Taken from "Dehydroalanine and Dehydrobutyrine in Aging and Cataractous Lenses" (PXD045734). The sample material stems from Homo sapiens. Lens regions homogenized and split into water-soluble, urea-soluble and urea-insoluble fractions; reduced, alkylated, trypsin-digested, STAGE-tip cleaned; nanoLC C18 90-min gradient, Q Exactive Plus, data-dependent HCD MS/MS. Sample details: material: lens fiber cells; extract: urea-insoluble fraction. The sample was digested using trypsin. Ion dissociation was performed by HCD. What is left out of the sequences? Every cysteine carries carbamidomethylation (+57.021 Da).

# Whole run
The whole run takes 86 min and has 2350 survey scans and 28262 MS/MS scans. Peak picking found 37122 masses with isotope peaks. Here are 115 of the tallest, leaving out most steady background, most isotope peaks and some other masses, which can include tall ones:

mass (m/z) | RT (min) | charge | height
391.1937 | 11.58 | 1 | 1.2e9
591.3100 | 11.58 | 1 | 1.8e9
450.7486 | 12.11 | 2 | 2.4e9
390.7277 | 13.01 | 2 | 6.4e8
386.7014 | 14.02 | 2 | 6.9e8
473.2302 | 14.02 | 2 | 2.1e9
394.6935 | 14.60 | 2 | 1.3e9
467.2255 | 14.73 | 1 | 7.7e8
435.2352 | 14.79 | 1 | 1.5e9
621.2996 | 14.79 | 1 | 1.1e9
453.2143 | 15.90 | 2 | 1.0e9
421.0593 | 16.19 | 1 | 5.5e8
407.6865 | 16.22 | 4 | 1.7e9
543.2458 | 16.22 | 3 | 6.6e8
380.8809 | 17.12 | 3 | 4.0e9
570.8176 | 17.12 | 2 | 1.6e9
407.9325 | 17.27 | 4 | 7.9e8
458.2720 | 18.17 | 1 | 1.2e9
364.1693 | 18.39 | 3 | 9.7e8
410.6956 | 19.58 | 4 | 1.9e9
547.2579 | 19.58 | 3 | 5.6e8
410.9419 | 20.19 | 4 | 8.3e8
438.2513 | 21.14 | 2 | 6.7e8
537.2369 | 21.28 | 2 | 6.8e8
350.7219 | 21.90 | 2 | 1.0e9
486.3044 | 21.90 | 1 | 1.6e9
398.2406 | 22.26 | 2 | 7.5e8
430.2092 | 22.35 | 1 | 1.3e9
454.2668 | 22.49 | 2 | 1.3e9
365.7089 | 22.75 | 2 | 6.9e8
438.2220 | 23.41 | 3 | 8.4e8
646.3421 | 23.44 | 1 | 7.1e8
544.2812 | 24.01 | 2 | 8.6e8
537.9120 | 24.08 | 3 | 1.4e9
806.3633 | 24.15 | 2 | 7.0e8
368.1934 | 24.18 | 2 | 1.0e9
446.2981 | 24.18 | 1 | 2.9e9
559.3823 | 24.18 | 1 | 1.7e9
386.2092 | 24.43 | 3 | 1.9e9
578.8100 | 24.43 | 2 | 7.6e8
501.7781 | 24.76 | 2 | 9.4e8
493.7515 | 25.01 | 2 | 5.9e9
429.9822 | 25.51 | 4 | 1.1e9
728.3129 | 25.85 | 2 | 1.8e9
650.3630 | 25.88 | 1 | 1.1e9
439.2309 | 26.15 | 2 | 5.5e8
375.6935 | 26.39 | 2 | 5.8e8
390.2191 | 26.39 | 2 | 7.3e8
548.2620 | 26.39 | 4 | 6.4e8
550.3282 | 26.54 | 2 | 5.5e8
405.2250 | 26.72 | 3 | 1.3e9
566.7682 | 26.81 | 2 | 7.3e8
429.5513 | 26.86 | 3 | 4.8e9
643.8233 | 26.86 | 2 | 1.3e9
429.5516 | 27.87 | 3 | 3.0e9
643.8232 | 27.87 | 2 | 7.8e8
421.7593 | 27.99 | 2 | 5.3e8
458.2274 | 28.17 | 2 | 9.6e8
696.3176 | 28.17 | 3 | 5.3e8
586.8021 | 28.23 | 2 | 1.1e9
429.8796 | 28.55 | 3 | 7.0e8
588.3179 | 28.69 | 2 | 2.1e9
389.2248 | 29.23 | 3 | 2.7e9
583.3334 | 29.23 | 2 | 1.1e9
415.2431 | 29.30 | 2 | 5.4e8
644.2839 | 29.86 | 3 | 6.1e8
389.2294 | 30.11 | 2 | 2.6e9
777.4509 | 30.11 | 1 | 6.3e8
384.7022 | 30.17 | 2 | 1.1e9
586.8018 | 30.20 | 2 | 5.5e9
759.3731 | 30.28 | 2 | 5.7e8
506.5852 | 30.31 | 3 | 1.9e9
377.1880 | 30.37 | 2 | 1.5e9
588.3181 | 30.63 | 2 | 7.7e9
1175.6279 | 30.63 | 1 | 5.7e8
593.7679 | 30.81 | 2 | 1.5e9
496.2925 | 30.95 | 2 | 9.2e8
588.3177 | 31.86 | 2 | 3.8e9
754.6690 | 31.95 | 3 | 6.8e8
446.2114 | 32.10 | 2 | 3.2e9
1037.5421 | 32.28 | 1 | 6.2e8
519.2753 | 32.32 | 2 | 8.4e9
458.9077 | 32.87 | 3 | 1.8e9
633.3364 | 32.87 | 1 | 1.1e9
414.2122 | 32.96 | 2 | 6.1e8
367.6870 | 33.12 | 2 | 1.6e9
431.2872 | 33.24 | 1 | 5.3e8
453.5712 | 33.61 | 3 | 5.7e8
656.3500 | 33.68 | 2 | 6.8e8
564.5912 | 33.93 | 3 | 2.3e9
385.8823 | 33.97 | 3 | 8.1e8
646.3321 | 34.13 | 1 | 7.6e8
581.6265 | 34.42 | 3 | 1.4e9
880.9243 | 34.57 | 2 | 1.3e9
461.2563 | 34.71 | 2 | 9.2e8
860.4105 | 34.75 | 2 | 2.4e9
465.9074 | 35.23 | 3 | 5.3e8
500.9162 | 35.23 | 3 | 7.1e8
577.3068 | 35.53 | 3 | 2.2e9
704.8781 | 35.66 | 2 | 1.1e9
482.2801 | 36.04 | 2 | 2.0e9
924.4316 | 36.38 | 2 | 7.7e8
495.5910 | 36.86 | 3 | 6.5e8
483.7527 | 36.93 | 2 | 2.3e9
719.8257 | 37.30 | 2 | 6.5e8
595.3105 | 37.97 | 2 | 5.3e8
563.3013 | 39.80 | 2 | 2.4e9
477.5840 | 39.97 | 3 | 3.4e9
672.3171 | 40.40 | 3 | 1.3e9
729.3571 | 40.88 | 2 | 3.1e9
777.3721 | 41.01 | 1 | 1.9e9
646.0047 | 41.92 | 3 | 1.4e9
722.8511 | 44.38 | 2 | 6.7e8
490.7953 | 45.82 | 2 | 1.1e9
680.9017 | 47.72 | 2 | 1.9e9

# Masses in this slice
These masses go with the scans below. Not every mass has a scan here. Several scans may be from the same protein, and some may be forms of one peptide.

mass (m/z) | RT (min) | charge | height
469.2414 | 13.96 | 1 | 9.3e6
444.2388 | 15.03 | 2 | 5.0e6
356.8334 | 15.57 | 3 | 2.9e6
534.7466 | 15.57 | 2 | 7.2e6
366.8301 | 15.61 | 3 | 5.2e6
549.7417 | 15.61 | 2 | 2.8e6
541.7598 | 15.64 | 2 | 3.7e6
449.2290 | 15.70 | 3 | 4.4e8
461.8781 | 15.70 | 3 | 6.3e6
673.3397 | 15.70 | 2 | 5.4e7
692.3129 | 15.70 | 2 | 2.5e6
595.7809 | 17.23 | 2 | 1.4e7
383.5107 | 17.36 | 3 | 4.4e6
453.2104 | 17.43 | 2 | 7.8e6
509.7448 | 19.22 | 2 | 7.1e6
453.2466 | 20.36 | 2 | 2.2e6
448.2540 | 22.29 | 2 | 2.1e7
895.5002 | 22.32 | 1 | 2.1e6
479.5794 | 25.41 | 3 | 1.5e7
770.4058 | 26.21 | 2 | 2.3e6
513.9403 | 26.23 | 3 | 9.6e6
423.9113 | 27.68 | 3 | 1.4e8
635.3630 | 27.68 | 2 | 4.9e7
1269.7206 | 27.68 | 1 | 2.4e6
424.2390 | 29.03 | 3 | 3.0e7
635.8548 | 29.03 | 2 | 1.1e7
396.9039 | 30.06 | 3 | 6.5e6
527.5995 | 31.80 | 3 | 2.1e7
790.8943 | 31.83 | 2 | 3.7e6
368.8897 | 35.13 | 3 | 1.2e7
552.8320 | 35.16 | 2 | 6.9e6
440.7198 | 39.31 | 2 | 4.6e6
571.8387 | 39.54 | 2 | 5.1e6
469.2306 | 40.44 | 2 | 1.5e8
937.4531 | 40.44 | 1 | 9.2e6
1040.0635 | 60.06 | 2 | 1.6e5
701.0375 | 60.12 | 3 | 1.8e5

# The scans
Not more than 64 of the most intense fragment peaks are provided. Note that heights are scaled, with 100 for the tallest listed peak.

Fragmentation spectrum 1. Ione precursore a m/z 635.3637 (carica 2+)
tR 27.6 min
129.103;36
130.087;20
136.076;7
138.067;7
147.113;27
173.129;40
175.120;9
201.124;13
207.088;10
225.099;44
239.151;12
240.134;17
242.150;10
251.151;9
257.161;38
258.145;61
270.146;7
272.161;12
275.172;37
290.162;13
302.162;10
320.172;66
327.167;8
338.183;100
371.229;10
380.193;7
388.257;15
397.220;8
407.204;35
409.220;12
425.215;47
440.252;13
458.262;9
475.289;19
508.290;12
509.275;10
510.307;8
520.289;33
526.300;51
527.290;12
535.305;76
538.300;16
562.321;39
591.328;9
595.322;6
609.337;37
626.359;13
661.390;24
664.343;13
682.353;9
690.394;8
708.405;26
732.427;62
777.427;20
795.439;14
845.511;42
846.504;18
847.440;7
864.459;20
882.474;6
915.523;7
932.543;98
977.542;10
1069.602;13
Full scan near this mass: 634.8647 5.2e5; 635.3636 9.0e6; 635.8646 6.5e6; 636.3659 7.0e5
Ranking:
1. SLHSIAVSSIQK - 99%
Annotation:
147.113 y1
275.172 y2
388.257 y3
475.289 y4
562.321 y5
661.390 y6
732.427 y7
845.511 y8
932.543 y9
1069.602 y10
535.305 y10^2
201.124 b2
338.183 b3
425.215 b4
538.300 b5
609.337 b6
708.405 b7
795.439 b8
882.474 b9
129.103 y1-H2O
130.087 y1-NH3
257.161 y2-H2O
258.145 y2-NH3
371.229 y3-NH3
458.262 y4-NH3
915.523 y9-NH3
526.300 y10-H2O^2
320.172 b3-H2O
407.204 b4-H2O
520.289 b5-H2O
591.328 b6-H2O
690.394 b7-H2O
777.427 b8-H2O
864.459 b9-H2O
977.542 b10-H2O
173.129 a2
397.220 a4
510.307 a5
626.359 prec-H2O^2
207.088 int(HS-H2O)
225.099 int(HS)
242.150 int(IQ)
251.151 int(LH)
272.161 int(SIA)
409.220 int(HSIA)

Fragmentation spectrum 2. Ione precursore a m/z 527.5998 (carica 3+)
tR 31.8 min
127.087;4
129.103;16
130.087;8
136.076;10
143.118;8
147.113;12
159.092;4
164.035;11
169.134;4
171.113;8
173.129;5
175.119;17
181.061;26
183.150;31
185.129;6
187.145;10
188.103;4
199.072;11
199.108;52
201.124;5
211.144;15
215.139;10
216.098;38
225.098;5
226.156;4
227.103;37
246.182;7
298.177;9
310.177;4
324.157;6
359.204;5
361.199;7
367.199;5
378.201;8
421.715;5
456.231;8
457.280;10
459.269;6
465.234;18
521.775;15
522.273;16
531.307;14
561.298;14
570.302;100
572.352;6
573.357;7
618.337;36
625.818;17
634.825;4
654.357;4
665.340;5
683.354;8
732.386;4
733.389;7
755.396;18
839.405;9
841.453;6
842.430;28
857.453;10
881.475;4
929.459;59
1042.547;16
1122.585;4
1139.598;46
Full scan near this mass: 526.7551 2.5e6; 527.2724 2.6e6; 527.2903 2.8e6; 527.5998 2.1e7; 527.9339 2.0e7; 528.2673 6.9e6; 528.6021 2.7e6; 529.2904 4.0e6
Ranking:
1. SQPEPLSSHSGLWR - 99%
Annotation:
175.119 y1
361.199 y2
531.307 y4
618.337 y5
755.396 y6
378.201 y6^2
842.430 y7
421.715 y7^2
929.459 y8
465.234 y8^2
1042.547 y9
521.775 y9^2
1139.598 y10
570.302 y10^2
634.825 y11^2
683.354 y12^2
216.098 b2
456.231 y8-H2O^2
561.298 y10-H2O^2
625.818 y11-H2O^2
199.072 b2-NH3
188.103 a2
143.118 int(GL-CO)
171.113 int(GL)
173.129 int(LS-CO)
183.150 int(PL-CO)
199.108 int(PE-CO)
201.124 int(LS)
211.144 int(PL)
225.098 int(SH)
227.103 int(PE)
298.177 int(PLS)
324.157 int(PEP)
159.092 immonium W
522.273 y9^2 iso1

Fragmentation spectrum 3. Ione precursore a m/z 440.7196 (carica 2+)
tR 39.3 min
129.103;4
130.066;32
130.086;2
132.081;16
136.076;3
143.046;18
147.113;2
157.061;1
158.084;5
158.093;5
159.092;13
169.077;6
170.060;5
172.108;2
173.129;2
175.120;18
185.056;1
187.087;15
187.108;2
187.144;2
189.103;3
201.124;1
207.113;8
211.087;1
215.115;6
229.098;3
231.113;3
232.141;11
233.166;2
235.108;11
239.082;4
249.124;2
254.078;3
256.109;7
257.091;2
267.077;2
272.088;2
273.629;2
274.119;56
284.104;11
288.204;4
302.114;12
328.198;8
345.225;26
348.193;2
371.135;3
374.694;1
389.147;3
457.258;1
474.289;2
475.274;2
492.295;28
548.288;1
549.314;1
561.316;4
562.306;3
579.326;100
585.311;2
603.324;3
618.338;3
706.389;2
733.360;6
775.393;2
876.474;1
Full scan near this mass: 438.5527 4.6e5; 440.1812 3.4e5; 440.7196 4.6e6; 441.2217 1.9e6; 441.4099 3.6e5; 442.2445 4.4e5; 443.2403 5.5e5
Ranking:
1. DWSFLGR - 99%
Annotation:
175.120 y1
232.141 y2
345.225 y3
492.295 y4
579.326 y5
302.114 b2
389.147 b3
158.093 y1-NH3
215.115 y2-NH3
328.198 y3-NH3
561.316 y5-H2O
374.694 y6-NH3^2
284.104 b2-H2O
371.135 b3-H2O
274.119 a2
207.113 int(SF-CO)
235.108 int(SF)
348.193 int(SFL)
159.092 immonium W

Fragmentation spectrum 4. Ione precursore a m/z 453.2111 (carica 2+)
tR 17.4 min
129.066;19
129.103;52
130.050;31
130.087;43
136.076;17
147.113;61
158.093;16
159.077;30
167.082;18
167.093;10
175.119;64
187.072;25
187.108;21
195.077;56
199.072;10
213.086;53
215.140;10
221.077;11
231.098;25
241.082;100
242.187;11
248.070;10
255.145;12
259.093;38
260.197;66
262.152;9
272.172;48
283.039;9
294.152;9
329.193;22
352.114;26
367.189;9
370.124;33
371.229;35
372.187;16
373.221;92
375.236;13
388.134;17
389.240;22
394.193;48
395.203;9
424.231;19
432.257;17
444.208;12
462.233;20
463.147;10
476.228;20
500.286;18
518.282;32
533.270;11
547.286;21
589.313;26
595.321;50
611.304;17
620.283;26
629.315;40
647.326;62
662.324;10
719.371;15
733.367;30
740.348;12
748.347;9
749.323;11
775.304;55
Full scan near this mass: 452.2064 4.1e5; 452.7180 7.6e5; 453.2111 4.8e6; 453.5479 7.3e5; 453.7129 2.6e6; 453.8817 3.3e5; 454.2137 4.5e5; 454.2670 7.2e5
Ranking:
1. EEEEQ[Deamidated]LK - 98%
Annotation:
147.113 y1
260.197 y2
389.240 y3
518.282 y4
647.326 y5
259.093 b2
388.134 b3
129.103 y1-H2O
130.087 y1-NH3
242.187 y2-H2O
371.229 y3-H2O
629.315 y5-H2O
241.082 b2-H2O
370.124 b3-H2O
231.098 a2
444.208 prec-H2O^2

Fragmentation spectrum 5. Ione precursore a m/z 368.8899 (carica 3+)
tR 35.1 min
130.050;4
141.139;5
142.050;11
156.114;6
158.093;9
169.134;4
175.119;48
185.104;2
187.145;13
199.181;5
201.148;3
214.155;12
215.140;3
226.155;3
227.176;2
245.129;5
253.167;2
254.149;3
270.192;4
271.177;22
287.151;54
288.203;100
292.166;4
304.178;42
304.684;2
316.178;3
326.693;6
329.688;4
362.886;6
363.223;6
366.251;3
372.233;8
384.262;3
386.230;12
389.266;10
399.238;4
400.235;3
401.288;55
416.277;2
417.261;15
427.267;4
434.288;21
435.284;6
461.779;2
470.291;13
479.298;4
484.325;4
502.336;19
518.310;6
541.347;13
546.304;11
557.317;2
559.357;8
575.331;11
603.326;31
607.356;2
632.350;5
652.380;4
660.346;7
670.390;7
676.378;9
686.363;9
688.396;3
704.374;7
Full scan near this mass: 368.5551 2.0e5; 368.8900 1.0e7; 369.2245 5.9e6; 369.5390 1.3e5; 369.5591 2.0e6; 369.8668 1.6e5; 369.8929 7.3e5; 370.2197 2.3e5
Ranking:
1. FRLEGTLLR - 99%
Annotation:
175.119 y1
288.203 y2
401.288 y3
201.148 y3^2
502.336 y4
559.357 y5
688.396 y6
479.298 y8^2
304.178 b2
417.261 b3
546.304 b4
603.326 b5
704.374 b6
158.093 y1-NH3
270.192 y2-H2O
271.177 y2-NH3
384.262 y3-NH3
484.325 y4-H2O
541.347 y5-H2O
670.390 y6-H2O
470.291 y8-H2O^2
287.151 b2-NH3
400.235 b3-NH3
686.363 b6-H2O
389.266 a3
518.310 a4
575.331 a5
676.378 a6
362.886 prec-H2O^3
187.145 int(TL-CO)
199.181 int(LL-CO)
215.140 int(TL)
227.176 int(LL)
399.238 int(RLE)
363.223 prec-H2O^3 iso1

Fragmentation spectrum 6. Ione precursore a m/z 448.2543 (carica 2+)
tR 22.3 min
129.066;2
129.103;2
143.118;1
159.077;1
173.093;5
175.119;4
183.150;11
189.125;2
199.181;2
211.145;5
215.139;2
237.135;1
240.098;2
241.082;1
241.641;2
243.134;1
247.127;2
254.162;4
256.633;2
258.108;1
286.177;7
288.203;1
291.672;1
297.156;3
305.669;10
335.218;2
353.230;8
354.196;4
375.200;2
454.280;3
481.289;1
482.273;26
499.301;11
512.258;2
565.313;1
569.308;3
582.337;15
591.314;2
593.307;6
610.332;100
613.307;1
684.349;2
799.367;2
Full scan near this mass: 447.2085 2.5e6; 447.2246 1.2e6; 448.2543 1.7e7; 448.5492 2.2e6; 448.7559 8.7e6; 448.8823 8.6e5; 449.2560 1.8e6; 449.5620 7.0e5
Ranking:
1. RPVEQPLG - 98%
Annotation:
189.125 y2
286.177 y3
254.162 b2
353.230 b3
482.273 b4
241.641 b4^2
610.332 b5
305.669 b5^2
354.196 b6^2
237.135 b2-NH3
335.218 b3-H2O
593.307 b5-NH3
297.156 b5-NH3^2
454.280 a4
582.337 a5
183.150 int(PL-CO)
211.145 int(PL)
240.098 int(EQ-H2O)
258.108 int(EQ)

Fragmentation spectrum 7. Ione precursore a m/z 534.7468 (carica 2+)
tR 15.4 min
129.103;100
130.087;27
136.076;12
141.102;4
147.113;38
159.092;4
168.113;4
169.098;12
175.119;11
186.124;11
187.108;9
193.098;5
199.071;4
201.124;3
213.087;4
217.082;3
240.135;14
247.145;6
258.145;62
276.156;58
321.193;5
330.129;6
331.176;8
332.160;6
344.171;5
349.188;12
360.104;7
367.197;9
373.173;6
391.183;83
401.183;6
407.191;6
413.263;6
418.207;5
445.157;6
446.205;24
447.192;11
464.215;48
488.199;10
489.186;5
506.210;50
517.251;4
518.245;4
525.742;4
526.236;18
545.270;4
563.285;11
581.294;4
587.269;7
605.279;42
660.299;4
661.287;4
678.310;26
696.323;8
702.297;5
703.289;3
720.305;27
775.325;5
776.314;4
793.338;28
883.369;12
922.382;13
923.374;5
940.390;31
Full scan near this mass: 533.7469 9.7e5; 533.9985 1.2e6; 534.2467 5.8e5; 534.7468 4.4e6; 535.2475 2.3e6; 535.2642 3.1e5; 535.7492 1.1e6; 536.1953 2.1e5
Ranking:
1. KGYN[Deamidated]VN[Deamidated]DEK - 99%
Annotation:
147.113 y1
276.156 y2
391.183 y3
506.210 y4
605.279 y5
720.305 y6
883.369 y7
940.390 y8
186.124 b2
349.188 b3
464.215 b4
563.285 b5
678.310 b6
793.338 b7
922.382 b8
129.103 y1-H2O
130.087 y1-NH3
258.145 y2-H2O
373.173 y3-H2O
488.199 y4-H2O
489.186 y4-NH3
587.269 y5-H2O
702.297 y6-H2O
168.113 b2-H2O
169.098 b2-NH3
331.176 b3-H2O
332.160 b3-NH3
446.205 b4-H2O
447.192 b4-NH3
545.270 b5-H2O
660.299 b6-H2O
661.287 b6-NH3
775.325 b7-H2O
776.314 b7-NH3
321.193 a3
525.742 prec-H2O^2
526.236 prec-NH3^2
330.129 int(N[Deamidated]VN[Deamidated])
360.104 int(N[Deamidated]DE)
445.157 int(N[Deamidated]VN[Deamidated]D)
136.076 immonium Y

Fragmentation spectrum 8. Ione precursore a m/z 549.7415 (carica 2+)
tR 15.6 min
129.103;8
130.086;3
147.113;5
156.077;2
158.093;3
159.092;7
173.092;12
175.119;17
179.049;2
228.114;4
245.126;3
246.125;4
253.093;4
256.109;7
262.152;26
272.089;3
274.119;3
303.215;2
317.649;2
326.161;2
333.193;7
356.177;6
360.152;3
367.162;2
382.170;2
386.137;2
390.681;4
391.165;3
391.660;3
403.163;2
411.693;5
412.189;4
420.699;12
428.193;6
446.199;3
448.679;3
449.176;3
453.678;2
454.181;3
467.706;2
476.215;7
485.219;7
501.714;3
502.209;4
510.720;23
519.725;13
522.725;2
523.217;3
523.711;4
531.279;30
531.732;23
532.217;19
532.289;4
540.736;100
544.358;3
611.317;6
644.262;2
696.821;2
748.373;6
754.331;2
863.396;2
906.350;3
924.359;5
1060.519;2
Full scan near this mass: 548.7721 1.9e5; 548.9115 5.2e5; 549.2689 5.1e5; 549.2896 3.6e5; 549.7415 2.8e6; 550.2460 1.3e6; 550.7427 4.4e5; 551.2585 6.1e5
Ranking:
1. EEEEQLKR plus a calcium ion in place of two protons (+37.947 Da), site not determined - 90%
Annotation:
175.119 y1
303.215 y2
544.358 y4
420.699 y6^2
485.219 y7^2
924.359 b7
158.093 y1-NH3
411.693 y6-H2O^2
412.189 y6-NH3^2
476.215 y7-H2O^2
906.350 b7-H2O
453.678 b7-H2O^2
540.736 prec-H2O^2
454.181 b7-H2O^2 iso1

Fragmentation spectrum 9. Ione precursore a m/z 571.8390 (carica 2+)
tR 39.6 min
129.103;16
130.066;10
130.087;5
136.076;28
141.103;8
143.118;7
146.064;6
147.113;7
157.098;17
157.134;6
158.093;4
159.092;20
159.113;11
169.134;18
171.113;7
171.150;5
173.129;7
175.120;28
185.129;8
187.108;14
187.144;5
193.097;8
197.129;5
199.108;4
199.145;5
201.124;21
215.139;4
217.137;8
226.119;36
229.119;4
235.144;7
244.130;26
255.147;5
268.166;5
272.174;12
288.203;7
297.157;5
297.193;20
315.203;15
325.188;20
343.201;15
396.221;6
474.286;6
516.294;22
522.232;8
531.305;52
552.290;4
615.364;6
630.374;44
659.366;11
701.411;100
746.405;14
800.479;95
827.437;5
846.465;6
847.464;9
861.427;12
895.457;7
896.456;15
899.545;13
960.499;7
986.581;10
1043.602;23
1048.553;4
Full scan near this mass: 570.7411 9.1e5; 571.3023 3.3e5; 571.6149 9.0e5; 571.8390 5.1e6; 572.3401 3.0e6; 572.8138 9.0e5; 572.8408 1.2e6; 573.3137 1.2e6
Ranking:
1. VGSVVAVGWIR - 99%
Annotation:
175.120 y1
288.203 y2
474.286 y3
531.305 y4
630.374 y5
701.411 y6
800.479 y7
899.545 y8
986.581 y9
1043.602 y10
157.098 b2
244.130 b3
343.201 b4
158.093 y1-NH3
226.119 b3-H2O
325.188 b4-H2O
129.103 a2
315.203 a4
143.118 int(VA-CO)
159.113 int(SV-CO)
171.113 int(VA)
171.150 int(VV-CO)
187.108 int(SV)
199.145 int(VV)
159.092 immonium W

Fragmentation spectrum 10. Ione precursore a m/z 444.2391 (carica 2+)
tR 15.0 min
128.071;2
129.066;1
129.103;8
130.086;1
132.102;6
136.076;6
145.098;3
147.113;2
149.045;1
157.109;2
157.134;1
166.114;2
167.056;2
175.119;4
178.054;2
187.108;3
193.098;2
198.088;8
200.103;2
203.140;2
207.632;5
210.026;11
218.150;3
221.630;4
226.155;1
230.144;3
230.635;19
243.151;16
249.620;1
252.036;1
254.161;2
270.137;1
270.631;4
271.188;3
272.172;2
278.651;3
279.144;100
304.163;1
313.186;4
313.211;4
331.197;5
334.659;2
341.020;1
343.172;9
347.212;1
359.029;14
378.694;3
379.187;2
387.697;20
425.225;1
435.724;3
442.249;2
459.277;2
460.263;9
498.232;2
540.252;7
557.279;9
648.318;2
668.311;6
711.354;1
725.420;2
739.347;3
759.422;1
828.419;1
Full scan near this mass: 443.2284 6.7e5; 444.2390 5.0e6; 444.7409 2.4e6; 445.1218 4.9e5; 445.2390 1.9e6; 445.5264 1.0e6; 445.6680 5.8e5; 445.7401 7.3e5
Ranking:
1. RRQ[Deamidated]DQAI - 98%
Annotation:
132.102 y1
203.140 y2
331.197 y3
313.211 b2
442.249 b3
557.279 b4
279.144 b4^2
343.172 b5^2
378.694 b6^2
313.186 y3-H2O
425.225 b3-NH3
540.252 b4-NH3
270.137 b4-H2O^2
270.631 b4-NH3^2
668.311 b5-NH3
334.659 b5-NH3^2
739.347 b6-NH3
435.724 prec-NH3^2
200.103 int(QA)

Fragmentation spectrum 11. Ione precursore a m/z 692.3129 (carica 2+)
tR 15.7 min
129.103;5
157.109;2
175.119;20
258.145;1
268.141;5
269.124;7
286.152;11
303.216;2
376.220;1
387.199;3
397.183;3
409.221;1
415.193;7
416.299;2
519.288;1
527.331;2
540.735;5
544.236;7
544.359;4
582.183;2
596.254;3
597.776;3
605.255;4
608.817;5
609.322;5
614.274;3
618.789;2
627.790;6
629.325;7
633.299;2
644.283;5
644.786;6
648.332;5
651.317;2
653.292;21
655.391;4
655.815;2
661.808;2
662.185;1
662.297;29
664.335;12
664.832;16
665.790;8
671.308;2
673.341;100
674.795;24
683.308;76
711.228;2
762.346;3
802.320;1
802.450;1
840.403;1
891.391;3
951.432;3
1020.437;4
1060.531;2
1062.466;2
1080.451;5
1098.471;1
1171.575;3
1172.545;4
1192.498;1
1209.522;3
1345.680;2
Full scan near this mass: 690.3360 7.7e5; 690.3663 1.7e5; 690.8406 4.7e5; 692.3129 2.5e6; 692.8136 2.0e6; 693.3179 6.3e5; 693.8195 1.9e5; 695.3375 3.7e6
Relative to scan 8, this peptide measures about 285.14 Da heavier. The peaks in common include that scan's y1, y2 and y4. Moved by the same mass, divided by the ion's charge: scan 8's b7 to 1209.522 (b9 here), y7^2 to 627.790 (y9^2 here).
Ranking:
1. EREEEEQLKR with a calcium ion in place of two protons (+37.947 Da); the site is not settled - 90%
Annotation:
175.119 y1
303.216 y2
416.299 y3
544.359 y4
840.403 y6
1098.471 y8
627.790 y9^2
286.152 b2
415.193 b3
544.236 b4
711.228 b5
1209.522 b9
605.255 b9^2
157.109 y1-H2O
527.331 y4-NH3
655.391 y5-H2O
951.432 y7-H2O
1080.451 y8-H2O
540.735 y8-H2O^2
618.789 y9-H2O^2
268.141 b2-H2O
269.124 b2-NH3
397.183 b3-H2O
1192.498 b9-NH3
596.254 b9-H2O^2
387.199 a3
683.308 prec-H2O^2
582.183 int(REEE[Cation:Ca])

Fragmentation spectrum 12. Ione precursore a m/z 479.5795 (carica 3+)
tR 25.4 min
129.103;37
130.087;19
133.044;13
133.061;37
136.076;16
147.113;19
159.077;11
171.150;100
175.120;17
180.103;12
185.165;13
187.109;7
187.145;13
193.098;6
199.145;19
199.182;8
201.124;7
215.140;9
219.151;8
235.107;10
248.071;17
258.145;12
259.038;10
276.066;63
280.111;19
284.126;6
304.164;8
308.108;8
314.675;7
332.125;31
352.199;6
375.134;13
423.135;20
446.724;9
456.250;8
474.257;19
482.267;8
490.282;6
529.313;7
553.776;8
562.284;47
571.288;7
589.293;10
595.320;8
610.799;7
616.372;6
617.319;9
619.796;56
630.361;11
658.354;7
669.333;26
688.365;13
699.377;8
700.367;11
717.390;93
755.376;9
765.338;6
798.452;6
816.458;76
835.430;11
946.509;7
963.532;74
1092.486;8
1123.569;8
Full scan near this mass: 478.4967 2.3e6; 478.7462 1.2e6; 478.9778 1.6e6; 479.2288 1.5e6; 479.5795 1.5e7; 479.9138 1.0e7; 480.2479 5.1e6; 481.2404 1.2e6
Ranking:
1. VVDCFVSRPTEK - 99%
Annotation:
147.113 y1
474.257 y4
630.361 y5
717.390 y6
816.458 y7
963.532 y8
482.267 y8^2
1123.569 y9
562.284 y9^2
619.796 y10^2
669.333 y11^2
199.145 b2
129.103 y1-H2O
130.087 y1-NH3
258.145 y2-H2O
180.103 y3-H2O^2
456.250 y4-H2O
699.377 y6-H2O
700.367 y6-NH3
798.452 y7-H2O
946.509 y8-NH3
553.776 y9-NH3^2
610.799 y10-H2O^2
171.150 a2
187.109 int(VS)
248.071 int(DC-CO)
276.066 int(DC)
280.111 int(CF-CO)
308.108 int(CF)
375.134 int(VDC)
423.135 int(DCF)
490.282 int(FVSR)
133.044 immonium C(cam)

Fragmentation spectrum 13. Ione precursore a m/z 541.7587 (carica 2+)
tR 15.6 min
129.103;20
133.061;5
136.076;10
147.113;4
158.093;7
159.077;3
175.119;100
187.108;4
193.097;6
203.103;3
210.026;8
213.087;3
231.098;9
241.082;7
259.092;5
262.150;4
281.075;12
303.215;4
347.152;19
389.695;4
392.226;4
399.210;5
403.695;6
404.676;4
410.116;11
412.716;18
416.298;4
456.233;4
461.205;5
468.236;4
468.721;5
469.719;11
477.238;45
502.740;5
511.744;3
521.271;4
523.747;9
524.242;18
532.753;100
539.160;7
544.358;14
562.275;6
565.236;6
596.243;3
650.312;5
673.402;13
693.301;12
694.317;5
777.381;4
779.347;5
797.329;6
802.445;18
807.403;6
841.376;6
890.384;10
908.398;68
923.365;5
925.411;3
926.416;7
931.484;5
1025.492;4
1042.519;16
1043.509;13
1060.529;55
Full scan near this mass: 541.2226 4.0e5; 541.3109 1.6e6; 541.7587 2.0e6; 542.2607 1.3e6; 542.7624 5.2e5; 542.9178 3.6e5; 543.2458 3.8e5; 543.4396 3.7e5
Relative to scan 8, this peptide measures about 15.97 Da lighter. The peaks in common include that scan's y1, y2 and y4. Shifted by that mass: scan 8's b7 to 908.398.
Ranking:
1. EEEEQLKR, carrying a sodium ion in place of a proton (+21.982 Da) at an undetermined site - 90%
Annotation:
175.119 y1
303.215 y2
416.298 y3
544.358 y4
673.402 y5
802.445 y6
931.484 y7
281.075 b2
410.116 b3
539.160 b4
908.398 b7
158.093 y1-NH3
890.384 b7-H2O
532.753 prec-H2O^2
231.098 int(EE-CO)
241.082 int(EE-H2O)
259.092 int(EE)

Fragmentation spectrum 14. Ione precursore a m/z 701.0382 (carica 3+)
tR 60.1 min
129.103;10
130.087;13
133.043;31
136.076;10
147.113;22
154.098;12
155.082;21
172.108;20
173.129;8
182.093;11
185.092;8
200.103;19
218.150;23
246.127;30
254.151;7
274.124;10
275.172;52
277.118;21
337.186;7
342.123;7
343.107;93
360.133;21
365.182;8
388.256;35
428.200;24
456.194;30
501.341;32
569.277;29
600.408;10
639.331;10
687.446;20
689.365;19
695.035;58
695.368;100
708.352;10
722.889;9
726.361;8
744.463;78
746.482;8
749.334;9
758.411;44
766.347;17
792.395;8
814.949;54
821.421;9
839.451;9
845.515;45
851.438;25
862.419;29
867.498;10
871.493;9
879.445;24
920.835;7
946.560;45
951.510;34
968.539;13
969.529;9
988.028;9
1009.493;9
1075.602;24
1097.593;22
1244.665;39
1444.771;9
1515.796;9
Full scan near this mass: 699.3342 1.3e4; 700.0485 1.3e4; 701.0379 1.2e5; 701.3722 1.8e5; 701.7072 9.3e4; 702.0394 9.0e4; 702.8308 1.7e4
Ranking:
1. QACILASIFETTGSVLLGAK with a sodium ion in place of a proton (+21.982 Da); the site is not settled - 90%
Annotation:
147.113 y1
218.150 y2
275.172 y3
388.256 y4
501.341 y5
600.408 y6
687.446 y7
744.463 y8
845.515 y9
946.560 y10
1097.593 y11
1244.665 y12
1444.771 y14
722.889 y14^2
1515.796 y15
758.411 y15^2
814.949 y16^2
871.493 y17^2
951.510 y18^2
200.103 b2
360.133 b3
129.103 y1-H2O
130.087 y1-NH3
182.093 b2-H2O
342.123 b3-H2O
343.107 b3-NH3
456.194 b4-NH3
569.277 b5-NH3
639.331 b6-H2O
726.361 b7-H2O
839.451 b8-H2O
172.108 a2
695.035 prec-H2O^3
695.368 prec-NH3^3
246.127 int(CI-CO)
274.124 int(CI)
133.043 immonium C(cam)

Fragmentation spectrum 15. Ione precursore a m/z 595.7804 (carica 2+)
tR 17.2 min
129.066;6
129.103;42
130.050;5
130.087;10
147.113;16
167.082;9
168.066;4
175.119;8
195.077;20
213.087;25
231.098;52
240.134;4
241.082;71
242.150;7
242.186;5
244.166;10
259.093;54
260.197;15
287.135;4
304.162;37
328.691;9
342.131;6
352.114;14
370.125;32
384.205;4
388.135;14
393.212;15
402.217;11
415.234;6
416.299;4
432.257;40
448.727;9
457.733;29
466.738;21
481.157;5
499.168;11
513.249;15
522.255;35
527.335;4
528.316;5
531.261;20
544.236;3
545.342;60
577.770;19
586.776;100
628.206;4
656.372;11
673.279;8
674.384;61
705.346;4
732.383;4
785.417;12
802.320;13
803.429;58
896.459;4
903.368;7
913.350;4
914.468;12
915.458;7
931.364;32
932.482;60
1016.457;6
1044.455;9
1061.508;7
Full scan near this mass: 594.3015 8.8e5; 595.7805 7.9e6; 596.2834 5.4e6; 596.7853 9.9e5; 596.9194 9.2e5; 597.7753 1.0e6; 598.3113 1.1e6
Against scan 4, this peptide measures about 285.14 Da heavier. The peaks in common include scan 4's y1 and y2. Shifted by that mass: scan 4's b2 to 544.236 (b4 here), b3 to 673.279 (b5 here).
Ranking:
1. EREEEEQ[Deamidated]LK - 55%
2. EEREEEQ[Deamidated]LK - 45%
Annotation (first sequence):
147.113 y1
260.197 y2
1061.508 y8
531.261 y8^2
544.236 b4
673.279 b5
802.320 b6
931.364 b7
1044.455 b8
129.103 y1-H2O
130.087 y1-NH3
242.186 y2-H2O
522.255 y8-H2O^2
913.350 b7-H2O
903.368 a7
1016.457 a8
586.776 prec-H2O^2
370.125 int(EEE-H2O)
388.135 int(EEE)

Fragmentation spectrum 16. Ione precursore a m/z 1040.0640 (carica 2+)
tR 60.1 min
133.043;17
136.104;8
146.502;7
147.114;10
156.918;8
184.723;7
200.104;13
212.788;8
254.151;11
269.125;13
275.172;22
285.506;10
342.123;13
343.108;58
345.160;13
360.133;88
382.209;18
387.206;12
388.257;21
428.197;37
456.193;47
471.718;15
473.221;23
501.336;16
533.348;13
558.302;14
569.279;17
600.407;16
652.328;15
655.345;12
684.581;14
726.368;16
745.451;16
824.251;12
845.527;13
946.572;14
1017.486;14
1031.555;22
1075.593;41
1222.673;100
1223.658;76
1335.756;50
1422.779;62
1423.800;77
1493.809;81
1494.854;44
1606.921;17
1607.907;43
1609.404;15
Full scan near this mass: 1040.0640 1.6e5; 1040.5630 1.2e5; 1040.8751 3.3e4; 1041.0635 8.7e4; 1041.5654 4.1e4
Relative to scan 14, this peptide measures about 21.98 Da lighter. Shared peaks include scan 14's b2, b3, y1, y3, y4, y5, y6 and y10. Shifted by that mass: scan 14's y11 to 1075.593, y12 to 1222.673, y14 to 1422.779, y15 to 1493.809.
Ranking:
1. QACILASIFETTGSVLLGAK - 99%
Annotation:
147.114 y1
275.172 y3
388.257 y4
501.336 y5
600.407 y6
946.572 y10
1075.593 y11
1222.673 y12
1335.756 y13
1422.779 y14
1493.809 y15
1606.921 y16
200.104 b2
360.133 b3
473.221 b4
342.123 b3-H2O
343.108 b3-NH3
456.193 b4-NH3
569.279 b5-NH3
726.368 b7-H2O
1031.555 prec-NH3^2
345.160 int(ACI)
387.206 int(CIL)
133.043 immonium C(cam)

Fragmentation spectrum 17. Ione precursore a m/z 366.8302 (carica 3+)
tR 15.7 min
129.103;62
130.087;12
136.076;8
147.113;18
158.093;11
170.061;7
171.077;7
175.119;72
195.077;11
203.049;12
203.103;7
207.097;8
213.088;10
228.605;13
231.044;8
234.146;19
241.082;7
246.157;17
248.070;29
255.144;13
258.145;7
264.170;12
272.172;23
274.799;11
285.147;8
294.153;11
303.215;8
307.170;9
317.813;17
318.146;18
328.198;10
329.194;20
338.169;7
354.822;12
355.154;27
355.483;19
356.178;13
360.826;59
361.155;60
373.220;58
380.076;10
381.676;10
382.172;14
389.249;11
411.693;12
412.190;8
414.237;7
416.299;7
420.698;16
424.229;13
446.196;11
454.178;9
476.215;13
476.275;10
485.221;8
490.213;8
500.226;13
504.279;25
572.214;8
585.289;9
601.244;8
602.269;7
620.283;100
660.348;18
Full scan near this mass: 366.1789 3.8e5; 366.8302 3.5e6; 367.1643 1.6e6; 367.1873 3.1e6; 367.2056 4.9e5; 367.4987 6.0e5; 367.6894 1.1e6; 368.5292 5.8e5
Same neutral mass as scan 8, in a different charge state and at about the same time. A modification may sit on another residue here, which would move the fragments between the two sites. The peaks in common include scan 8's y1, y2, y6^2 and y7^2.
Ranking:
1. EEEEQLKR plus a calcium ion in place of two protons (+37.947 Da), site not determined - 90%
Annotation:
175.119 y1
303.215 y2
416.299 y3
356.178 y5^2
420.698 y6^2
485.221 y7^2
158.093 y1-NH3
264.170 y4-NH3^2
411.693 y6-H2O^2
412.190 y6-NH3^2
476.215 y7-H2O^2
241.082 b2-H2O
454.178 b7-NH3^2
360.826 prec-H2O^3
361.155 prec-NH3^3

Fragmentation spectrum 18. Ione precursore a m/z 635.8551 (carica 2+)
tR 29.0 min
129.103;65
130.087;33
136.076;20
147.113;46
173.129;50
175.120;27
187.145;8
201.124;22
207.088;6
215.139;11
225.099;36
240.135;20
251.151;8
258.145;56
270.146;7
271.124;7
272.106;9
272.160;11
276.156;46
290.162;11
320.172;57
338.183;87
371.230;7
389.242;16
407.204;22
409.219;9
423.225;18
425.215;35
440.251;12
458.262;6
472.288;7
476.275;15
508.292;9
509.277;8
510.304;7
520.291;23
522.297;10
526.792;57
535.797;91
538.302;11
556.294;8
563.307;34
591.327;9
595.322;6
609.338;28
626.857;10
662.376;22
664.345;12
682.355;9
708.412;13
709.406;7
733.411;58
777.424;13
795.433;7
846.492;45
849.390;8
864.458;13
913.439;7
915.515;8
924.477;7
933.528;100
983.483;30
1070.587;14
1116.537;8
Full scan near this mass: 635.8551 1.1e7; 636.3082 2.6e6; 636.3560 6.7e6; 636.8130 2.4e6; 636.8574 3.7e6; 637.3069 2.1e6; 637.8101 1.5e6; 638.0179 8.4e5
Relative to scan 1, the neutral mass is about 0.98 Da heavier. Recurring here: that scan's b2, b3, b4, b5, b6, b7, b8 and y1. Moved by the same mass: scan 1's y2 to 276.156, y3 to 389.242, y4 to 476.275, y5 to 563.307, y6 to 662.376.
Ranking:
1. SLHSIAVSSIQ[Deamidated]K - 99%
Annotation:
147.113 y1
276.156 y2
389.242 y3
476.275 y4
563.307 y5
662.376 y6
733.411 y7
846.492 y8
933.528 y9
1070.587 y10
535.797 y10^2
201.124 b2
338.183 b3
425.215 b4
538.302 b5
609.338 b6
708.412 b7
795.433 b8
129.103 y1-H2O
130.087 y1-NH3
258.145 y2-H2O
371.230 y3-H2O
458.262 y4-H2O
915.515 y9-H2O
526.792 y10-H2O^2
320.172 b3-H2O
407.204 b4-H2O
520.291 b5-H2O
591.327 b6-H2O
777.424 b8-H2O
864.458 b9-H2O
173.129 a2
510.304 a5
626.857 prec-H2O^2
207.088 int(HS-H2O)
225.099 int(HS)
251.151 int(LH)
272.160 int(SIA)
409.219 int(HSIA)

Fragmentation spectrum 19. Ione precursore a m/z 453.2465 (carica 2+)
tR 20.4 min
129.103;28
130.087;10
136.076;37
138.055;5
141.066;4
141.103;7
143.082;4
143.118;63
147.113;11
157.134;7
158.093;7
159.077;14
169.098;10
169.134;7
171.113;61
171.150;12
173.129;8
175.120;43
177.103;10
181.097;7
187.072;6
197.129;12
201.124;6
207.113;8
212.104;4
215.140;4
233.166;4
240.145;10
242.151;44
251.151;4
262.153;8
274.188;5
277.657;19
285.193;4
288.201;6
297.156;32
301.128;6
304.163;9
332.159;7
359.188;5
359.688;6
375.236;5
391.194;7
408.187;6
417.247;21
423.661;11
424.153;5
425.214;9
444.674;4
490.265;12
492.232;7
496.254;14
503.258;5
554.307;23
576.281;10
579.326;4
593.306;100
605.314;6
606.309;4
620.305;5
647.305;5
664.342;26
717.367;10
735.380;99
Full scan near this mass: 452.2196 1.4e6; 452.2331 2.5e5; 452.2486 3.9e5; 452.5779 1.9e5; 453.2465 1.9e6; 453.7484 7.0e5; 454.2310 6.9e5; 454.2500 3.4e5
Ranking:
1. AVAAPAYSR - 99%
Annotation:
175.120 y1
262.153 y2
425.214 y3
496.254 y4
593.306 y5
297.156 y5^2
664.342 y6
735.380 y7
171.113 b2
242.151 b3
158.093 y1-NH3
408.187 y3-NH3
576.281 y5-NH3
717.367 y7-H2O
359.188 y7-H2O^2
143.118 a2
141.103 int(AP-CO)
143.082 int(AA)
169.098 int(AP)
332.159 int(PAY)
136.076 immonium Y

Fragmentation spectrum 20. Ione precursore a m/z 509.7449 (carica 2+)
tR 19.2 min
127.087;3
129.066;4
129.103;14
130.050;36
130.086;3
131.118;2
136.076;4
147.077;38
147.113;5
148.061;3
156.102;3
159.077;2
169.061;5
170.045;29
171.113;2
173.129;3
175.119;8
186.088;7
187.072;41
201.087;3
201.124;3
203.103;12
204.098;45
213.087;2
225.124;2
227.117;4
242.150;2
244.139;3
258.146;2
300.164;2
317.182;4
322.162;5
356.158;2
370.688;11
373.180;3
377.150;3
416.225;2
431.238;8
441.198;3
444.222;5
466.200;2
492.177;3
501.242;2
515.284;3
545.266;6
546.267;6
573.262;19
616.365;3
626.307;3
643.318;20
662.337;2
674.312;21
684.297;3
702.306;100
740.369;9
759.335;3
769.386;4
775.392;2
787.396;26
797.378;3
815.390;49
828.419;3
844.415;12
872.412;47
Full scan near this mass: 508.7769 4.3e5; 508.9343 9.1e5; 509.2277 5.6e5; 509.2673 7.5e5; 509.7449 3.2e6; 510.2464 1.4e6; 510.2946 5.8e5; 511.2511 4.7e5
Ranking:
1. SREAEELGQ - 99%
Annotation:
147.077 y1
204.098 y2
317.182 y3
244.139 b2
373.180 b3
444.222 b4
573.262 b5
702.306 b6
815.390 b7
872.412 b8
129.066 y1-H2O
130.050 y1-NH3
186.088 y2-H2O
187.072 y2-NH3
227.117 b2-NH3
356.158 b3-NH3
684.297 b6-H2O
797.378 b7-H2O
416.225 a4
545.266 a5
674.312 a6
787.396 a7
844.415 a8
171.113 int(LG)
201.087 int(EA)

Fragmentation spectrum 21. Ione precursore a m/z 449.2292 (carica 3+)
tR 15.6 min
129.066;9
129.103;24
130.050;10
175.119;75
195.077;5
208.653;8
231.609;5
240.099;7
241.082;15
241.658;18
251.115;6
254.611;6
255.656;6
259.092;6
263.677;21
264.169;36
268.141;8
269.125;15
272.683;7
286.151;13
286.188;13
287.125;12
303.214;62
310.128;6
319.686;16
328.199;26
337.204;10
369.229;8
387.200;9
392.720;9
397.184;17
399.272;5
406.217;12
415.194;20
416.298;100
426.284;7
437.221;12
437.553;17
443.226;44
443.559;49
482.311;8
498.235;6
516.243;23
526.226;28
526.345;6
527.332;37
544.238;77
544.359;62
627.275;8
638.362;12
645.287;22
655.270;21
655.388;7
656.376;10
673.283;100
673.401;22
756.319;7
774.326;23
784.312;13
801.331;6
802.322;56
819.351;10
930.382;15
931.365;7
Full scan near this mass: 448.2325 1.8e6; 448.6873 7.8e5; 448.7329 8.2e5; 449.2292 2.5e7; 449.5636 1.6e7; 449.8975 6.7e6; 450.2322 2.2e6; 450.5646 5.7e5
Against scan 11, this peptide measures about 37.95 Da lighter. Recurring here: that scan's b2, b3, b4, y1, y2, y3 and y4. Shifted by that mass: that scan's b5 to 673.283.
Ranking:
1. EREEEEQLKR - 99%
Annotation:
175.119 y1
303.214 y2
416.298 y3
208.653 y3^2
544.359 y4
272.683 y4^2
673.401 y5
337.204 y5^2
406.217 y9^3
286.151 b2
415.194 b3
544.238 b4
673.283 b5
802.322 b6
930.382 b7
286.188 y2-NH3
399.272 y3-NH3
526.345 y4-H2O
527.332 y4-NH3
264.169 y4-NH3^2
655.388 y5-H2O
656.376 y5-NH3
328.199 y5-H2O^2
392.720 y6-H2O^2
268.141 b2-H2O
269.125 b2-NH3
397.184 b3-H2O
526.226 b4-H2O
655.270 b5-H2O
784.312 b6-H2O
387.200 a3
516.243 a4
645.287 a5
774.326 a6
443.226 prec-H2O^3
443.559 prec-NH3^3
241.082 int(EE-H2O)
259.092 int(EE)

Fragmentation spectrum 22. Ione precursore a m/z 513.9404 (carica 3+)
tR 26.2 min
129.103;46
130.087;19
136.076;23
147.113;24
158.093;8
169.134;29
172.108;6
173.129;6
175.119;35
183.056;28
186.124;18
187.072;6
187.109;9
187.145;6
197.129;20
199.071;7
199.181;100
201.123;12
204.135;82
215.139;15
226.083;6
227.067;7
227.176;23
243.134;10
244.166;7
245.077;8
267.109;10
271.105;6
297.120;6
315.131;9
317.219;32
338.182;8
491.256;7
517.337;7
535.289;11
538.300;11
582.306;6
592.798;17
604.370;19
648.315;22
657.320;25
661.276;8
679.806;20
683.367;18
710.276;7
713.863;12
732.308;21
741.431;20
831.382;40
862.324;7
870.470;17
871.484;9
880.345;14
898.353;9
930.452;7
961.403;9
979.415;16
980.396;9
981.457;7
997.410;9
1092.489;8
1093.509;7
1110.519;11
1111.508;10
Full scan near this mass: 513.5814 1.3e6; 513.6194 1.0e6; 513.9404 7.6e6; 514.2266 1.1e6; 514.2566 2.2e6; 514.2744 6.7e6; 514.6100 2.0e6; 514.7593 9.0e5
Ranking:
1. LLEN[Deamidated]AQEHSTVIGK - 95%
Annotation:
147.113 y1
204.135 y2
317.219 y3
517.337 y5
604.370 y6
741.431 y7
870.470 y8
535.289 y10^2
592.798 y11^2
657.320 y12^2
713.863 y13^2
227.176 b2
129.103 y1-H2O
130.087 y1-NH3
186.124 y2-H2O
187.109 y2-NH3
491.256 y9-NH3^2
648.315 y12-H2O^2
199.181 a2
173.129 int(TV-CO)
187.072 int(N[Deamidated]A)
201.123 int(TV)
215.139 int(LE-CO)
227.067 int(EN[Deamidated]-H2O)
243.134 int(LE)
245.077 int(EN[Deamidated])
267.109 int(EH)
315.131 int(N[Deamidated]AQ)

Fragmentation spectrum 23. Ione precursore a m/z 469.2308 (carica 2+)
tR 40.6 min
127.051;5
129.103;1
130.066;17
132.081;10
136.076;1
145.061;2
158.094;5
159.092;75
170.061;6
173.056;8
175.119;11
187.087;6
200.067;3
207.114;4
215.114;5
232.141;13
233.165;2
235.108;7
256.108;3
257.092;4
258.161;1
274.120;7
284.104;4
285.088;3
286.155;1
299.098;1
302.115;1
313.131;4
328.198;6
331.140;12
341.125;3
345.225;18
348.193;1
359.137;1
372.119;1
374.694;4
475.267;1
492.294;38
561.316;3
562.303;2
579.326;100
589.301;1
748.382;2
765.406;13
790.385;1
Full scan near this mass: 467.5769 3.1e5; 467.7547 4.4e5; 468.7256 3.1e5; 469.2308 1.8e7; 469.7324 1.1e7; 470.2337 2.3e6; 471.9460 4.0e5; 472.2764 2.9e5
Compared with scan 3, this peptide measures about 57.02 Da heavier. The peaks in common include that scan's y1, y2, y3, y4 and y5. Shifted by that mass: scan 3's b2 to 359.137 (b3 here).
Ranking:
1. GDWSFLGR - 99%
Annotation:
175.119 y1
232.141 y2
345.225 y3
492.294 y4
579.326 y5
765.406 y6
173.056 b2
359.137 b3
158.094 y1-NH3
215.114 y2-NH3
328.198 y3-NH3
475.267 y4-NH3
561.316 y5-H2O
562.303 y5-NH3
748.382 y6-NH3
374.694 y6-NH3^2
341.125 b3-H2O
145.061 a2
331.140 a3
207.114 int(SF-CO)
235.108 int(SF)
256.108 int(WS-H2O)
274.120 int(WS)
302.115 int(DW)
348.193 int(SFL)
159.092 immonium W

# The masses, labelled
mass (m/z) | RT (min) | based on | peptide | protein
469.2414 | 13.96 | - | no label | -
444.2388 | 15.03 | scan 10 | RRQ[Deamidated]DQAI | TMEM114
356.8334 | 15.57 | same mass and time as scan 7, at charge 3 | KGYN[Deamidated]VN[Deamidated]DEK | BASP1
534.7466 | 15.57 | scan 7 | KGYN[Deamidated]VN[Deamidated]DEK | BASP1
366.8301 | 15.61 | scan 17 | EEEEQLKR with a calcium ion in place of two protons (+37.947 Da); the site is not settled | GJA3
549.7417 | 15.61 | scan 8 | EEEEQLKR plus a calcium ion in place of two protons (+37.947 Da), site not determined | GJA3
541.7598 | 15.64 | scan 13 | EEEEQLKR, carrying a sodium ion in place of a proton (+21.982 Da) at an undetermined site | GJA3
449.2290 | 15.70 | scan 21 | EREEEEQLKR | GJA3
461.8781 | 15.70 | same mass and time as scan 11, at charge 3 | EREEEEQLKR + a calcium ion in place of two protons (+37.947 Da) (site open) | GJA3
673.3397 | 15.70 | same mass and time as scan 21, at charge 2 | EREEEEQLKR | GJA3
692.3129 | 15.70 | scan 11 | EREEEEQLKR with a calcium ion in place of two protons (+37.947 Da); the site is not settled | GJA3
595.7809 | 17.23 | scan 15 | EREEEEQ[Deamidated]LK (uncertain) | GJA3, if the peptide is right
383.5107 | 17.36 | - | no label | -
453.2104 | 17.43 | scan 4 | EEEEQ[Deamidated]LK | GJA3 (or a close relative)
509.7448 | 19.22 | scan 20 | SREAEELGQ | GJA8
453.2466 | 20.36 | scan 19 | AVAAPAYSR | HSPB1
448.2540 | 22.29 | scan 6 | RPVEQPLG | GJA8
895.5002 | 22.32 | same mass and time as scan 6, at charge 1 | RPVEQPLG | GJA8
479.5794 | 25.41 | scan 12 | VVDCFVSRPTEK | GJA8 (or a close relative)
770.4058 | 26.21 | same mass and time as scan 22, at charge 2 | LLEN[Deamidated]AQEHSTVIGK | GJA3
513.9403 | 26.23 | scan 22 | LLEN[Deamidated]AQEHSTVIGK | GJA3
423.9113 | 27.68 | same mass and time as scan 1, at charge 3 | SLHSIAVSSIQK | GJA8
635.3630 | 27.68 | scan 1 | SLHSIAVSSIQK | GJA8
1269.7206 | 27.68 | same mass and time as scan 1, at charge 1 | SLHSIAVSSIQK | GJA8
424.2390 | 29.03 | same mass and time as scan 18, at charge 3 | SLHSIAVSSIQ[Deamidated]K | GJA8
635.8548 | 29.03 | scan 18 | SLHSIAVSSIQ[Deamidated]K | GJA8
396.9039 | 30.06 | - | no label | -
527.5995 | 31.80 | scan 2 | SQPEPLSSHSGLWR | TMEM114
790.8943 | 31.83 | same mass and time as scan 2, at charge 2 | SQPEPLSSHSGLWR | TMEM114
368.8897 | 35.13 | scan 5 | FRLEGTLLR | GJA8
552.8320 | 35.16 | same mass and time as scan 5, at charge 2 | FRLEGTLLR | GJA8
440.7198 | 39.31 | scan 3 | DWSFLGR | GJA3
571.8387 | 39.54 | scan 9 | VGSVVAVGWIR | SLC20A2
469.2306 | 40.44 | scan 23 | GDWSFLGR | GJA3
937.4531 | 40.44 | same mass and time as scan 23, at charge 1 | GDWSFLGR | GJA3
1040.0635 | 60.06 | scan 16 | QACILASIFETTGSVLLGAK | SLC20A2
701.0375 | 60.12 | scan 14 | QACILASIFETTGSVLLGAK with a sodium ion in place of a proton (+21.982 Da) (unlocalised) | SLC20A2

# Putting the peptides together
- Scans 1, 5, 6, 12, 18 and 20: 5 peptides of Gap junction alpha-8 protein (GJA8, P48165). These scans cover residues 108-116, 141-149, 191-202, 238-245 and 251-262 of its 433 residues. 1 of the peptides could also come from a close relative.
- Scans 2 and 10: 2 peptides of Transmembrane protein 114 (TMEM114, B3SHH9). These scans cover residues 57-70 and 217-223 of its 223 residues.
- Scans 3, 4, 8, 11, 13, 17, 21, 22 and 23: 6 peptides of Gap junction alpha-3 protein (GJA3, Q9Y6H8). These scans cover residues 2-23 and 108-117 of its 435 residues. 1 of the peptides could also come from a close relative. Scan 15 may belong here too.
- Scans 9, 14 and 16: 2 peptides of Sodium-dependent phosphate transporter 2 (SLC20A2, Q08357). These scans cover residues 46-65 and 599-609 of its 652 residues.